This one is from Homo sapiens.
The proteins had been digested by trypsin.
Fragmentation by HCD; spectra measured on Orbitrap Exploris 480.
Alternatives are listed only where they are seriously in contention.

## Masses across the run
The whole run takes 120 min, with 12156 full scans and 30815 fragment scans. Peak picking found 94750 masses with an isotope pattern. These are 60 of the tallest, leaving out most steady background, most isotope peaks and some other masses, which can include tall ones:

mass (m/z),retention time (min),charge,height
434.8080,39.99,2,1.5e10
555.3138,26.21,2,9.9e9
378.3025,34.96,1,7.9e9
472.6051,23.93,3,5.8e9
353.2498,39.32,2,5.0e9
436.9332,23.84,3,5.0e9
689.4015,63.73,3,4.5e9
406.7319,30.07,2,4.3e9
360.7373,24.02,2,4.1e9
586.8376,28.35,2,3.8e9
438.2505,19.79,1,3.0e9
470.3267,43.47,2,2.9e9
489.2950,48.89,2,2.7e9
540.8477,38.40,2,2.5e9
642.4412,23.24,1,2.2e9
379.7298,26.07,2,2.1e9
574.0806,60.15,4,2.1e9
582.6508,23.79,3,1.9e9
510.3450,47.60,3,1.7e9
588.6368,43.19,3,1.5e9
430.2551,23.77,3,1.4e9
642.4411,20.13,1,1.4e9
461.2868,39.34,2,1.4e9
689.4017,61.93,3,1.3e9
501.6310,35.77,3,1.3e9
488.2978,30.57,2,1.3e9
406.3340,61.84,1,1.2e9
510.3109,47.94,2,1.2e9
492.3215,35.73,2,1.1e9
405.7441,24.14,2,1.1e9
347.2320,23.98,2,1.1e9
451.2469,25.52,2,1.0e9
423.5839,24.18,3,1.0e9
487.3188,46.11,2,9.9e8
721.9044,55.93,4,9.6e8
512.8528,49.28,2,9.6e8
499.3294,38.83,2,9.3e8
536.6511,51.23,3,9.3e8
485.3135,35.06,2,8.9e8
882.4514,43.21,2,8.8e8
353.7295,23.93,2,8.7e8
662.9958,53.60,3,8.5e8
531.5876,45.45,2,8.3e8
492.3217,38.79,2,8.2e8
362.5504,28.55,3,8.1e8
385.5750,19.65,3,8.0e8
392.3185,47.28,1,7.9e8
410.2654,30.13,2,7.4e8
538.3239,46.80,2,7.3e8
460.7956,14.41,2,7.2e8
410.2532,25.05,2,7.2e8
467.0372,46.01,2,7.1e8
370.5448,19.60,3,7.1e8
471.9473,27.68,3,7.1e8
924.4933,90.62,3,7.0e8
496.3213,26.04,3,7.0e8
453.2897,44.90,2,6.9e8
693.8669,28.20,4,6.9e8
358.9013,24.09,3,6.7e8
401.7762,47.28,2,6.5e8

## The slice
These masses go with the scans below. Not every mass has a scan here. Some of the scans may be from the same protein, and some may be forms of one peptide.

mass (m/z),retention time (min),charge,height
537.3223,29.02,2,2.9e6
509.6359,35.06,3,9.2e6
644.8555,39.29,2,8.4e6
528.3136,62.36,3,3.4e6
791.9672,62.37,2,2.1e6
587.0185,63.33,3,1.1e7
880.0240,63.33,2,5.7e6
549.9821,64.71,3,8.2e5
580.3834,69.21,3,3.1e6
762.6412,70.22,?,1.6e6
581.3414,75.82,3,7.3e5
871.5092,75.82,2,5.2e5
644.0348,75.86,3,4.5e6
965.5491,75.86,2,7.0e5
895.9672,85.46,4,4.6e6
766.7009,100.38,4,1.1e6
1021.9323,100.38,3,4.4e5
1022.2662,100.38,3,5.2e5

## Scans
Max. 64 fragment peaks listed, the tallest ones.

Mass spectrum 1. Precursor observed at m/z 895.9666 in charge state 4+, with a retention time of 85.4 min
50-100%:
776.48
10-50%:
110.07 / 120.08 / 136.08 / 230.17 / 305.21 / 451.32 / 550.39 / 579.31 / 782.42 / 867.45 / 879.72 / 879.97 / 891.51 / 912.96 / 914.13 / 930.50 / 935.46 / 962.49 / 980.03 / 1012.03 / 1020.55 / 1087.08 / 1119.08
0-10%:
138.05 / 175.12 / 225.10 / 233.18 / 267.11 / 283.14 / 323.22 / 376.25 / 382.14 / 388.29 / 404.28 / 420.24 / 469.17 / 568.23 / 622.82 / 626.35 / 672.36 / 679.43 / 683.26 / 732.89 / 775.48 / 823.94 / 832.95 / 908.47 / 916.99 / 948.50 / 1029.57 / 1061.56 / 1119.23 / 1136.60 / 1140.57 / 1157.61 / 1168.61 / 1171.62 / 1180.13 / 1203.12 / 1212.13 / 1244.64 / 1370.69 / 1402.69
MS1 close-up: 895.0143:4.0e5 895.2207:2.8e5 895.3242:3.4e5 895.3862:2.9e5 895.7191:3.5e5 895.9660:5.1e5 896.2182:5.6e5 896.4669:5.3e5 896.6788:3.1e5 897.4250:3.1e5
Assigned peaks:
y1 +K[TMTpro]	451.32
y2 +V	550.39
y3 +E	679.43
y4 +P	776.48
y5 +D	891.51
y6 +E	1020.55
y7 +H	1157.61
y7++	579.31
y8 +S	1244.64
y8++	622.82
y9++ +V	672.36
b1 +[TMTpro]-D	420.24
b10++	732.89
b11++ +V	782.42
b12++ +T	832.95
b13++ +C[Carbamidomethyl]	912.96
b14++ +V	962.49
b15++ +V	1012.03
b16++ +V	1061.56
b17++ +D	1119.08
b18++ +V	1168.61
b19++ +S	1212.13
b22++ +HED	1402.69
b22+++	935.46
b12-H2O++	823.94
b19-H2O++	1203.12
precursor-CH4SO++++	879.72
int(SH)	225.10
int(HE)	267.11
int(HED)	382.14
int(SHED)	469.17
imm. H	110.07
intact tag	305.21
precursor-CH4SO++++ isotope	879.97
Rank 1: [TMTpro]-DTLM[Oxidation]ISRTPEVTC[Carbamidomethyl]VVVDVSHEDPEVK[TMTpro] as its M+1 isotope
Certainty: moderate
Alternatives: [TMTpro]-DTLMISRTP[Oxidation]EVTC[Carbamidomethyl]VVVDVSHEDPEVK[TMTpro] as its M+1 isotope [very weak]
Source protein: Immunoglobulin gamma-1 heavy chain (P0DOX5) (or a close relative)

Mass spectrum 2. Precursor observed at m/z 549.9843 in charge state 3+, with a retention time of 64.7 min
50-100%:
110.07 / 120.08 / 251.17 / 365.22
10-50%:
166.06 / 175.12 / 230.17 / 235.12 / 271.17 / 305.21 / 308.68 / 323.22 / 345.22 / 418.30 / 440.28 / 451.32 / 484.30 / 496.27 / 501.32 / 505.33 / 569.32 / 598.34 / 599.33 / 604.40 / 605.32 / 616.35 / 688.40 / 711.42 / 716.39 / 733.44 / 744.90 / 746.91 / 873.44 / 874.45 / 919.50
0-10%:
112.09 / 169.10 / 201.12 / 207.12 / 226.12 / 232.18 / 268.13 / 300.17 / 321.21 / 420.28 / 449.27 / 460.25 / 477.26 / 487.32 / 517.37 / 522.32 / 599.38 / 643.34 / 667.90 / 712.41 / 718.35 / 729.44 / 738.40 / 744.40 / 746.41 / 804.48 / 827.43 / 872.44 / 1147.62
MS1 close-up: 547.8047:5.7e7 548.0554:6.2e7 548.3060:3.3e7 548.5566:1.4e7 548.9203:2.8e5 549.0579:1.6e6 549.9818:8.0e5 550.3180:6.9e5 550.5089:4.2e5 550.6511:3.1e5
Assigned peaks:
y1 +R	175.12
y4 +GLR	501.32
y4++	251.17
y5 +N[Deamidated]	616.35
y5++	308.68
y6 +I	729.44
y6++	365.22
b1 +[TMTpro]-L	418.30
b2 +S	505.33
b3 +V	604.40
b4 +E	733.44
b5 +A	804.48
b6 +D	919.50
b8 +IN[Deamidated]	1147.62
y4-NH3	484.30
y5-NH3	599.33
y5-NH3++	300.17
y6-NH3	712.41
y7-NH3	827.43
b2-H2O	487.32
imm. R-NH3	112.09
intact tag	305.21
Rank 1: [TMTpro]-LSVEADIN[Deamidated]GLRR
Certainty: very strong
Alternatives: none
Source protein: Keratin, type I cytoskeletal 17 (KRT17, Q04695) (or a close relative), a common contaminant

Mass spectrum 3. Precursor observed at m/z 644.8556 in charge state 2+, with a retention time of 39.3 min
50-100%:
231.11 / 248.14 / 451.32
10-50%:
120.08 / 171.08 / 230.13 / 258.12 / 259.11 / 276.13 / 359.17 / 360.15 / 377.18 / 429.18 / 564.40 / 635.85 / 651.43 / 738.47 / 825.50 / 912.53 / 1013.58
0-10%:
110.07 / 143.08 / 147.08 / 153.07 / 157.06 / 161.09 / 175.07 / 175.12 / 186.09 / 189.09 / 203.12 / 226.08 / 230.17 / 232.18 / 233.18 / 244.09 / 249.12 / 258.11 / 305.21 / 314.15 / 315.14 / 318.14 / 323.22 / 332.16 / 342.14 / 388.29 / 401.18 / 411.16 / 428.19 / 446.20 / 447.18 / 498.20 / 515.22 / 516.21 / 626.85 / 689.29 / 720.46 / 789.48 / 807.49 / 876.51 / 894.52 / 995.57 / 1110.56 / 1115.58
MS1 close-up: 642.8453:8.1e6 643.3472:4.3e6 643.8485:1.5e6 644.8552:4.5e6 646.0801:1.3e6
Assigned peaks:
y1 +K[TMTpro]	451.32
y2 +I	564.40
y3 +S	651.43
y4 +S	738.47
y5 +S	825.50
y6 +S	912.53
y7 +T	1013.58
b2 +QF	276.13
b3 +T	377.18
y4-H2O	720.46
y5-H2O	807.49
y6-H2O	894.52
y7-H2O	995.57
b2-H2O	258.12
b2-NH3	259.11
b3-H2O	359.17
b3-NH3	360.15
b4-H2O	446.20
b4-NH3	447.18
a2	248.14
precursor-H2O++	635.85
int(SS-CO)	147.08
int(SS-H2O)	157.06
int(TS-CO)	161.09
int(TS-H2O)	171.08
int(SS)	175.07
int(TS)	189.09
int(FT-H2O)	231.11
int(FT)	249.12
imm. F	120.08
intact tag	305.21
Rank 1: QFTSSSSIK[TMTpro]
Certainty: very strong
Alternatives: none
Source protein: Keratin, type I cytoskeletal 17 (KRT17, Q04695) (or a close relative), a common contaminant

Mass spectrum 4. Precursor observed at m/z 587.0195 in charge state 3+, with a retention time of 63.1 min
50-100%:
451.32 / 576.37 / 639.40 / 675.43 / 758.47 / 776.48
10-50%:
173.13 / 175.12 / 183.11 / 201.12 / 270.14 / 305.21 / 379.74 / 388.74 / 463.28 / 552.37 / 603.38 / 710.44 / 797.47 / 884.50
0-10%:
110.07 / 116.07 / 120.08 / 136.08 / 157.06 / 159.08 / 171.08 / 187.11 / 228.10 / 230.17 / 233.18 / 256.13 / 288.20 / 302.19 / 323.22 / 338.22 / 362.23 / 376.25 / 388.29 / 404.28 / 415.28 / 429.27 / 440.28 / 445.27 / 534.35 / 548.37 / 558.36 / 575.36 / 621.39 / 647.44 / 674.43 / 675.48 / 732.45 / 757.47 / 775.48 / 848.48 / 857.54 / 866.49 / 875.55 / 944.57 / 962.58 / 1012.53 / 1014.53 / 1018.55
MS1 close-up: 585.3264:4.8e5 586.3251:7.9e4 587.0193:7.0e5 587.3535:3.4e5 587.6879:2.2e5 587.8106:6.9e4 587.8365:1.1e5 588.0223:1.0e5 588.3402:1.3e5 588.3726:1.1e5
Assigned peaks:
y1 +K[TMTpro]	451.32
y2 +T	552.37
y3 +S	639.40
y4 +A	710.44
y5 +S	797.47
y6 +S	884.50
b1 +[TMTpro]-G	362.23
b2 +T	463.28
b3 +L	576.37
b4 +V	675.43
b5 +T	776.48
b6 +V	875.55
b7 +S	962.58
y2-H2O	534.35
y3-H2O	621.39
y6-H2O	866.49
b2-H2O	445.27
b3-H2O	558.36
b5-H2O	758.47
b6-H2O	857.54
b7-H2O	944.57
a3	548.37
a4	647.44
int(SA)	159.08
int(VT-CO)	173.13
int(VT-H2O)	183.11
int(VS)	187.11
int(VT)	201.12
intact tag	305.21
Rank 1: [TMTpro]-GTLVTVSSASTK[TMTpro]
Certainty: very strong
Alternatives: none
Source protein: Immunoglobulin gamma-1 heavy chain (P0DOX5)

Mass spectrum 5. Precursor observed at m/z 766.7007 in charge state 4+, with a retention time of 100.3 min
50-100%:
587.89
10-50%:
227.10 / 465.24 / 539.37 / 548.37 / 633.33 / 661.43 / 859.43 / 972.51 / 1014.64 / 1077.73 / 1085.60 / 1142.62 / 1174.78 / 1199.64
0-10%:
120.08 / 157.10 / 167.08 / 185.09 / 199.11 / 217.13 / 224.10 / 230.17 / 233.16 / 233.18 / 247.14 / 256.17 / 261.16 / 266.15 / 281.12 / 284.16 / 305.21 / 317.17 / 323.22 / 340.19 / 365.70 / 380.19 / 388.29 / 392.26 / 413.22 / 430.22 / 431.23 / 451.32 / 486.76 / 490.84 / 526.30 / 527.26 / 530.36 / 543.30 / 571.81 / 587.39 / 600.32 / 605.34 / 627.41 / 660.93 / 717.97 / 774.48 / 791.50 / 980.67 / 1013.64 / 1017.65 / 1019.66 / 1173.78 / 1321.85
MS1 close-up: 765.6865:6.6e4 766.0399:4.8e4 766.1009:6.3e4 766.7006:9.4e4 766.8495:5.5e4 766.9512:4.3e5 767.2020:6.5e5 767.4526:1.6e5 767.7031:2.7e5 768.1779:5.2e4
Assigned peaks:
y1 +K[TMTpro]	451.32
y2 +P	548.37
y3 +K[TMTpro]	980.67
y3++	490.84
y4 +P	1077.73
y4++	539.37
y5 +P	1174.78
y5++	587.89
y5+++	392.26
y6 +F	1321.85
y6++	661.43
y7++ +L	717.97
y8++ +F	791.50
b1 +[TMTpro]-C[Carbamidomethyl]	465.24
b3 +PA	633.33
b5 +PE	859.43
b6 +L	972.51
b7 +L	1085.60
b8 +G	1142.62
b9 +G	1199.64
y2-H2O	530.36
a3	605.34
int(PS-CO)	157.10
int(PS-H2O)	167.08
int(PS)	185.09
int(PE-CO)	199.11
int(PE)	227.10
int(FL-CO)	233.16
int(VF)	247.14
int(FL)	261.16
int(PAP)	266.15
int(PSV)	284.16
int(PEL)	340.19
int(PSVF)	431.23
int(PPK[TMTpro])	627.41
int(FPPK[TMTpro])	774.48
imm. F	120.08
intact tag	305.21
Rank 1: [TMTpro]-C[Carbamidomethyl]PAPELLGGPSVFLFPPK[TMTpro]PK[TMTpro]
Certainty: very strong
Alternatives: none
Source protein: Immunoglobulin gamma-1 heavy chain (P0DOX5) (or a close relative)

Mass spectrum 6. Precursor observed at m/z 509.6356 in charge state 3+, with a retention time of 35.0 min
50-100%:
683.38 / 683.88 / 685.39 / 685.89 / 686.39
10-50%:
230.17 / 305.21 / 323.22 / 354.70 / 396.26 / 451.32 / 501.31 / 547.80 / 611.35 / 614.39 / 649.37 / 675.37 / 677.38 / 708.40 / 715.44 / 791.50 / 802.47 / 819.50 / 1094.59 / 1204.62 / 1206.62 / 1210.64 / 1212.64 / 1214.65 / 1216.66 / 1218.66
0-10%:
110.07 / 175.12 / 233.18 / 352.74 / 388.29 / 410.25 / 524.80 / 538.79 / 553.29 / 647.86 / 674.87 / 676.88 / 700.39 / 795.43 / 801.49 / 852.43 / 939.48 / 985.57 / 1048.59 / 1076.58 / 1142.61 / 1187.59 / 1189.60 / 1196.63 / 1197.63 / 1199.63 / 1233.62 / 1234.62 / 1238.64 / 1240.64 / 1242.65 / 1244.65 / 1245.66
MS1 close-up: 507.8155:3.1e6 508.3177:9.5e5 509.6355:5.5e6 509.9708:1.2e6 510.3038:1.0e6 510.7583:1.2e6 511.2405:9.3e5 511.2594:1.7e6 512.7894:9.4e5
Assigned peaks:
y1 +K[TMTpro]	451.32
y2 +C[Carbamidomethyl]	611.35
y3 +P	708.40
y3++	354.70
y4 +S	795.43
b5	819.50
b5++	410.25
b7 +PC[Carbamidomethyl]	1076.58
b7++	538.79
b2-NH3	501.31
b3-NH3	614.39
b4-NH3	715.44
b5-H2O	801.49
b5-NH3	802.47
a5	791.50
a7	1048.59
intact tag	305.21
Rank 1: [TMTpro]-RGLTSPC[Carbamidomethyl]K[TMTpro]
Certainty: very strong
Alternatives: none
Source protein: Angiogenin (ANG, P03950)

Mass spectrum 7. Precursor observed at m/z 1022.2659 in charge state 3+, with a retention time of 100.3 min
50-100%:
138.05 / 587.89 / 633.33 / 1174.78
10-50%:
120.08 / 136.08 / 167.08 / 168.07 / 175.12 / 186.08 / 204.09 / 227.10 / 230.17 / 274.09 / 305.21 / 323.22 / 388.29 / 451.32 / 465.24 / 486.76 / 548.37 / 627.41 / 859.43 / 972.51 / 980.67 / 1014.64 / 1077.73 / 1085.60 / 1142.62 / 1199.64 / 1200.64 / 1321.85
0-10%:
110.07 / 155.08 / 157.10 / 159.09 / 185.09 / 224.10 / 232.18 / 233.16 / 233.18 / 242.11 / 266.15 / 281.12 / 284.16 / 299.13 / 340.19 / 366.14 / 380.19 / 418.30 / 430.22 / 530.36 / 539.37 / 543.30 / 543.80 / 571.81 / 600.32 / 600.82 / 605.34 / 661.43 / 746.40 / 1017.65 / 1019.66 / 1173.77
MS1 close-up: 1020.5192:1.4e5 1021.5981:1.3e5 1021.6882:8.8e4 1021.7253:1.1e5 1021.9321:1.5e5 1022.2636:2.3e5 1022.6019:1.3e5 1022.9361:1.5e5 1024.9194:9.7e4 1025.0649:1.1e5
Assigned peaks:
y1 +K[TMTpro]	451.32
y2 +P	548.37
y3 +K[TMTpro]	980.67
y4 +P	1077.73
y4++	539.37
y5 +P	1174.78
y5++	587.89
y6 +F	1321.85
y6++	661.43
b1 +[TMTpro]-C[Carbamidomethyl]	465.24
b3 +PA	633.33
b5 +PE	859.43
b6 +L	972.51
b7 +L	1085.60
b8 +G	1142.62
b9 +G	1199.64
y2-H2O	530.36
a3	605.34
int(GP)	155.08
int(PS-CO)	157.10
int(PS-H2O)	167.08
int(PS)	185.09
int(GPS-H2O)	224.10
int(PE)	227.10
int(GPS)	242.11
int(PAP)	266.15
int(PSV)	284.16
int(GGPS)	299.13
int(PEL)	340.19
int(PPK[TMTpro])	627.41
imm. F	120.08
intact tag	305.21
b9 isotope	1200.64
Rank 1: [TMTpro]-C[Carbamidomethyl]PAPELLGGPSVFLFPPK[TMTpro]PK[TMTpro] as its M+1 isotope
Certainty: very strong
Alternatives: none
Source protein: Immunoglobulin gamma-1 heavy chain (P0DOX5) (or a close relative)

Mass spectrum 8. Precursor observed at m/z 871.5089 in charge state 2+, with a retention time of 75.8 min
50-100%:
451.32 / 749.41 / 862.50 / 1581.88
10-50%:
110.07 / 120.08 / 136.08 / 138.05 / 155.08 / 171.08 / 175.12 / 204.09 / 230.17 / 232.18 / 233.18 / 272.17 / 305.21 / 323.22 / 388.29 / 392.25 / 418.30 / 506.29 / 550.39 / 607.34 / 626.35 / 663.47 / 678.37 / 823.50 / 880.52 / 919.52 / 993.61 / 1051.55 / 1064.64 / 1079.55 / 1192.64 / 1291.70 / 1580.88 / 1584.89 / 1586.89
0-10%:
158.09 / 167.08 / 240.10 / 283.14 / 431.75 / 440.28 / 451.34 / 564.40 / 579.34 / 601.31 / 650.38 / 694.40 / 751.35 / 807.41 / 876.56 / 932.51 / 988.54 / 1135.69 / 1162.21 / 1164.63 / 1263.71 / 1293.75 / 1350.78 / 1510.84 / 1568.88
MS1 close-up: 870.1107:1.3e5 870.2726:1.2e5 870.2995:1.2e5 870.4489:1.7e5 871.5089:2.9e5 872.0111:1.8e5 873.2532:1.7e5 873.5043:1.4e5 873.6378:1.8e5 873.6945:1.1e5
Assigned peaks:
y1 +K[TMTpro]	451.32
y2 +V	550.39
y3 +L	663.47
y4 +C[Carbamidomethyl]	823.50
y5 +G	880.52
y6 +L	993.61
y7 +A	1064.64
y8 +A	1135.69
y10 +GT	1293.75
y11 +G	1350.78
b1 +[TMTpro]-S	392.25
b3 +GG	506.29
b4 +T	607.34
b5 +A	678.37
b6 +A	749.41
b7 +L	862.50
b8 +G	919.52
b9 +C[Carbamidomethyl]	1079.55
b10 +L	1192.64
b11 +V	1291.70
a4	579.34
a5	650.38
a9	1051.55
a10	1164.63
intact tag	305.21
Rank 1: [TMTpro]-SGGTAALGC[Carbamidomethyl]LVK[TMTpro]
Certainty: very strong
Alternatives: none
Source protein: Immunoglobulin gamma-1 heavy chain (P0DOX5) (or a close relative)

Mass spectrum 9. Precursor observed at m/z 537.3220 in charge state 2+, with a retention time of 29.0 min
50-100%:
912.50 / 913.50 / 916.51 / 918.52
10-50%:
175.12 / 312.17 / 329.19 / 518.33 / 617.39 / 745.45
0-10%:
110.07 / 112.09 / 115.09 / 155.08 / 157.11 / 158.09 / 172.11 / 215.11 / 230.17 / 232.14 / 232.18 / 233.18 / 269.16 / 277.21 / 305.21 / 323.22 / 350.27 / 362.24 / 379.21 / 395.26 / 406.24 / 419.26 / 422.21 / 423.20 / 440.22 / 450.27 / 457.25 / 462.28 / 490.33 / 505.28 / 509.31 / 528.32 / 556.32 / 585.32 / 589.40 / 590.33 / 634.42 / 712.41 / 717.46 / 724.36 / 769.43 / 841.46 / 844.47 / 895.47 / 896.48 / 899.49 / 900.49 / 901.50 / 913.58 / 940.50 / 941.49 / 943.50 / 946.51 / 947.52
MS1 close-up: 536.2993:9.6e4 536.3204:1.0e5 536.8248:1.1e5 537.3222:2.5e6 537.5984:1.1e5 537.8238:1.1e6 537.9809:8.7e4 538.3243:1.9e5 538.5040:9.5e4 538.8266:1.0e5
Assigned peaks:
y1 +R	175.12
y2 +G	232.14
y3 +P	329.19
y4 +Q	457.25
y5 +V	556.32
y7 +GV	712.41
b1 +[TMTpro]-G	362.24
b2 +G	419.26
b3 +V	518.33
b4 +V	617.39
b5 +Q	745.45
y1-H2O	157.11
y1-NH3	158.09
y2-NH3	215.11
y3-NH3	312.17
y4-NH3	440.22
a3	490.33
a4	589.40
a5	717.46
precursor-H2O++	528.32
imm. R-NH3	112.09
intact tag	305.21
Rank 1: [TMTpro]-GGVVQPGR
Certainty: very strong
Alternatives: none
Source protein: Immunoglobulin gamma-1 heavy chain (P0DOX5) (or a close relative)

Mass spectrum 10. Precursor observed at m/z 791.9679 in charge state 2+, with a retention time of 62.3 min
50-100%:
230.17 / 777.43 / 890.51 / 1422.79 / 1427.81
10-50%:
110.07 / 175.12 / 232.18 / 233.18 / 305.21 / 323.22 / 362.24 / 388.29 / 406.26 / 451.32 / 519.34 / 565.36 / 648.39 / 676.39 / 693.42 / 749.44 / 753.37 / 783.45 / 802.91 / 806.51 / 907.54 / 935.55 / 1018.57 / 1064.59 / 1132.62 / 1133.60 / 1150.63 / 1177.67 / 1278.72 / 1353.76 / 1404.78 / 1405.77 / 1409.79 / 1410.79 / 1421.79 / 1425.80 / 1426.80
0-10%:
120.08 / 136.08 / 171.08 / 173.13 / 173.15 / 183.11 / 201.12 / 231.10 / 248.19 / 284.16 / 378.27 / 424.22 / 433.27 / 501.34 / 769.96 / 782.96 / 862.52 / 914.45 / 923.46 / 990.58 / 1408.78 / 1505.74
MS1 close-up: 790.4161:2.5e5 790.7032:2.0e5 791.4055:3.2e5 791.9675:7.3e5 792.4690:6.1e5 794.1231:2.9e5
Assigned peaks:
y1 +K[TMTpro]	451.32
y2 +N	565.36
y3 +Q	693.42
y4 +L	806.51
y5 +E	935.55
y6 +E	1064.59
y7 +I	1177.67
b1 +[TMTpro]-T	406.26
b2 +I	519.34
b3 +E	648.39
b4 +E	777.43
b5 +L	890.51
b6 +Q	1018.57
b7 +N	1132.62
y3-NH3	676.39
b2-H2O	501.34
a1	378.27
a4	749.44
a5	862.52
a6	990.58
precursor-H2O++	782.96
precursor-NH3++	783.45
intact tag	305.21
Rank 1: [TMTpro]-TIEELQNK[TMTpro]
Certainty: very strong
Alternatives: none
Source protein: Keratin, type I cytoskeletal 17 (KRT17, Q04695) (or a close relative), a common contaminant

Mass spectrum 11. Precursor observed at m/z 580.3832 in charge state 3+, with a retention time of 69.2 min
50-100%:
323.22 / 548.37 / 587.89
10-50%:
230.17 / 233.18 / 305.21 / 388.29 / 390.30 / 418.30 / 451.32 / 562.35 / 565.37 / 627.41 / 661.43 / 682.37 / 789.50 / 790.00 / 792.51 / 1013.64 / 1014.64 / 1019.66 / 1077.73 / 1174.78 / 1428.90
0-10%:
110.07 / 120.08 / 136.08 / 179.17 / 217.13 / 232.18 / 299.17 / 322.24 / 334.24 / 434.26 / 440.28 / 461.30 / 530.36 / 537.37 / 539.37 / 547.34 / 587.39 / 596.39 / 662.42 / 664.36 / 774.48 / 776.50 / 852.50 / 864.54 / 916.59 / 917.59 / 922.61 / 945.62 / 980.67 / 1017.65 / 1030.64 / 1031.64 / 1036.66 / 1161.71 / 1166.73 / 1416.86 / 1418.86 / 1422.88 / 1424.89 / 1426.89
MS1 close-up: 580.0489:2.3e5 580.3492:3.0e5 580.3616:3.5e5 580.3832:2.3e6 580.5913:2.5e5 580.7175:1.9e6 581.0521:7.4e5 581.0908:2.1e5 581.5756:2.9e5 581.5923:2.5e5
Against scan 5, the neutral mass is about 1324.65 Da lighter. Shared peaks include that scan's y1, y2, y3, y4, y4++, y5, y5++ and y6++.
Assigned peaks:
y1 +K[TMTpro]	451.32
y2 +P	548.37
y3 +K[TMTpro]	980.67
y4 +P	1077.73
y4++	539.37
y5 +P	1174.78
y5++	587.89
y6++ +F	661.43
b1 +[TMTpro]-L	418.30
b2 +F	565.37
b3 +P	662.42
b5++ +PK[TMTpro]	596.39
y2-H2O	530.36
a1	390.30
a2	537.37
int(PPK[TMTpro])	627.41
int(FPPK[TMTpro])	774.48
imm. F	120.08
intact tag	305.21
Rank 1: [TMTpro]-LFPPK[TMTpro]PK[TMTpro]
Certainty: strong
Alternatives: [TMTpro]-IFPPK[TMTpro]PK[TMTpro] [very weak]
Source protein: Immunoglobulin gamma-1 heavy chain (P0DOX5) (or a close relative)

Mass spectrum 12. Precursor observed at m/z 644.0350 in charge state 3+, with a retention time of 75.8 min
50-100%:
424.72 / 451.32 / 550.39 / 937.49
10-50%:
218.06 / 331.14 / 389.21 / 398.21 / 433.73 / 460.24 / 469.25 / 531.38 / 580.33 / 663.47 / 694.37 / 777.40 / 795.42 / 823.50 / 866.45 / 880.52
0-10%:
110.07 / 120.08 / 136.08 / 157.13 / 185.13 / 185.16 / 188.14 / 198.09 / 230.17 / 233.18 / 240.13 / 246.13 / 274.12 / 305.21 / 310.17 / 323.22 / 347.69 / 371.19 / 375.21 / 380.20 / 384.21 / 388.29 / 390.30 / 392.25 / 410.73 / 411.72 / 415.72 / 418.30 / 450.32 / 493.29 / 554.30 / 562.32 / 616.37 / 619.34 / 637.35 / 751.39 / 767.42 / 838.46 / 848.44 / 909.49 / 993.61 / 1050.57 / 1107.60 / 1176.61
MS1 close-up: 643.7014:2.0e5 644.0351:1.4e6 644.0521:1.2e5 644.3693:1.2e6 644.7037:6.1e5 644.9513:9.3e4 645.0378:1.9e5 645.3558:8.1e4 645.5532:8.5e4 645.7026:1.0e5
Against scan 8, this peptide measures about 188.08 Da heavier. Recurring here: that scan's b1, y1, y2, y3, y4, y5 and y6. Moved by the same mass: scan 8's b3 to 694.37 (b5 here), b4 to 795.42 (b6 here), b5 to 866.45 (b7 here), b6 to 937.49 (b8 here), b7 to 1050.57 (b9 here).
Assigned peaks:
y1 +K[TMTpro]	451.32
y2 +V	550.39
y3 +L	663.47
y4 +C[Carbamidomethyl]	823.50
y5 +G	880.52
y6 +L	993.61
b1 +[TMTpro]-S	392.25
b2 +T	493.29
b3 +S	580.33
b4 +G	637.35
b5 +G	694.37
b6 +T	795.42
b7 +A	866.45
b8 +A	937.49
b9 +L	1050.57
b10 +G	1107.60
b3-H2O	562.32
b4-H2O	619.34
b6-H2O	777.40
b7-H2O	848.44
a6	767.42
a7	838.46
a8	909.49
int(AL-CO)	157.13
int(AL)	185.13
int(GC[Carbamidomethyl])	218.06
int(C[Carbamidomethyl]L-CO)	246.13
int(C[Carbamidomethyl]L)	274.12
int(LGC[Carbamidomethyl])	331.14
intact tag	305.21
Rank 1: [TMTpro]-STSGGTAALGC[Carbamidomethyl]LVK[TMTpro]
Certainty: very strong
Alternatives: none
Source protein: Immunoglobulin gamma-1 heavy chain (P0DOX5) (or a close relative)

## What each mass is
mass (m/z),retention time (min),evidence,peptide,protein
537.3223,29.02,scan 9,[TMTpro]-GGVVQPGR,Immunoglobulin gamma-1 heavy chain (P0DOX5) (or a close relative)
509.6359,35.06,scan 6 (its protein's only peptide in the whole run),[TMTpro]-RGLTSPC[Carbamidomethyl]K[TMTpro],ANG (rests on one peptide)
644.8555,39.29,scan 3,QFTSSSSIK[TMTpro],"KRT17 (or a close relative), a contaminant"
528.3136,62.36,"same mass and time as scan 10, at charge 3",[TMTpro]-TIEELQNK[TMTpro],"KRT17 (or a close relative), a contaminant"
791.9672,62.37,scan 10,[TMTpro]-TIEELQNK[TMTpro],"KRT17 (or a close relative), a contaminant"
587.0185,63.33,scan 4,[TMTpro]-GTLVTVSSASTK[TMTpro],Immunoglobulin gamma-1 heavy chain (P0DOX5)
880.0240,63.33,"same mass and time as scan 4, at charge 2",[TMTpro]-GTLVTVSSASTK[TMTpro],Immunoglobulin gamma-1 heavy chain (P0DOX5)
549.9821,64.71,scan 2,[TMTpro]-LSVEADIN[Deamidated]GLRR,"KRT17 (or a close relative), a contaminant"
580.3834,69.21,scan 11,[TMTpro]-LFPPK[TMTpro]PK[TMTpro],Immunoglobulin gamma-1 heavy chain (P0DOX5) (or a close relative)
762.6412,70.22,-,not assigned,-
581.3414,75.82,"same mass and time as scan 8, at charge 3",[TMTpro]-SGGTAALGC[Carbamidomethyl]LVK[TMTpro],Immunoglobulin gamma-1 heavy chain (P0DOX5) (or a close relative)
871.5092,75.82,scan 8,[TMTpro]-SGGTAALGC[Carbamidomethyl]LVK[TMTpro],Immunoglobulin gamma-1 heavy chain (P0DOX5) (or a close relative)
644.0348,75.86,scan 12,[TMTpro]-STSGGTAALGC[Carbamidomethyl]LVK[TMTpro],Immunoglobulin gamma-1 heavy chain (P0DOX5) (or a close relative)
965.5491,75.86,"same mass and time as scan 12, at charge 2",[TMTpro]-STSGGTAALGC[Carbamidomethyl]LVK[TMTpro],Immunoglobulin gamma-1 heavy chain (P0DOX5) (or a close relative)
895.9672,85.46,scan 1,[TMTpro]-DTLM[Oxidation]ISRTPEVTC[Carbamidomethyl]VVVDVSHEDPEVK[TMTpro] as its M+1 isotope (site uncertain),Immunoglobulin gamma-1 heavy chain (P0DOX5) (or a close relative)
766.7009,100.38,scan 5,[TMTpro]-C[Carbamidomethyl]PAPELLGGPSVFLFPPK[TMTpro]PK[TMTpro],Immunoglobulin gamma-1 heavy chain (P0DOX5) (or a close relative)
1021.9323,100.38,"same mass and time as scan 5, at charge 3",[TMTpro]-C[Carbamidomethyl]PAPELLGGPSVFLFPPK[TMTpro]PK[TMTpro],Immunoglobulin gamma-1 heavy chain (P0DOX5) (or a close relative)
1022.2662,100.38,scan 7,[TMTpro]-C[Carbamidomethyl]PAPELLGGPSVFLFPPK[TMTpro]PK[TMTpro] as its M+1 isotope,Immunoglobulin gamma-1 heavy chain (P0DOX5) (or a close relative)

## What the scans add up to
- Scans 1, 4, 5, 7, 8, 9, 11 and 12: 7 peptides of Immunoglobulin gamma-1 heavy chain (P0DOX5). These scans cover residues 9-16, 112-123, 136-149 and 231-276 of its 449 residues. 6 of the peptides could also come from a close relative.
- Scans 2, 3 and 10: 3 peptides of Keratin, type I cytoskeletal 17 (KRT17, Q04695), a common contaminant. These scans cover residues 7-15, 137-144 and 181-192 of its 432 residues.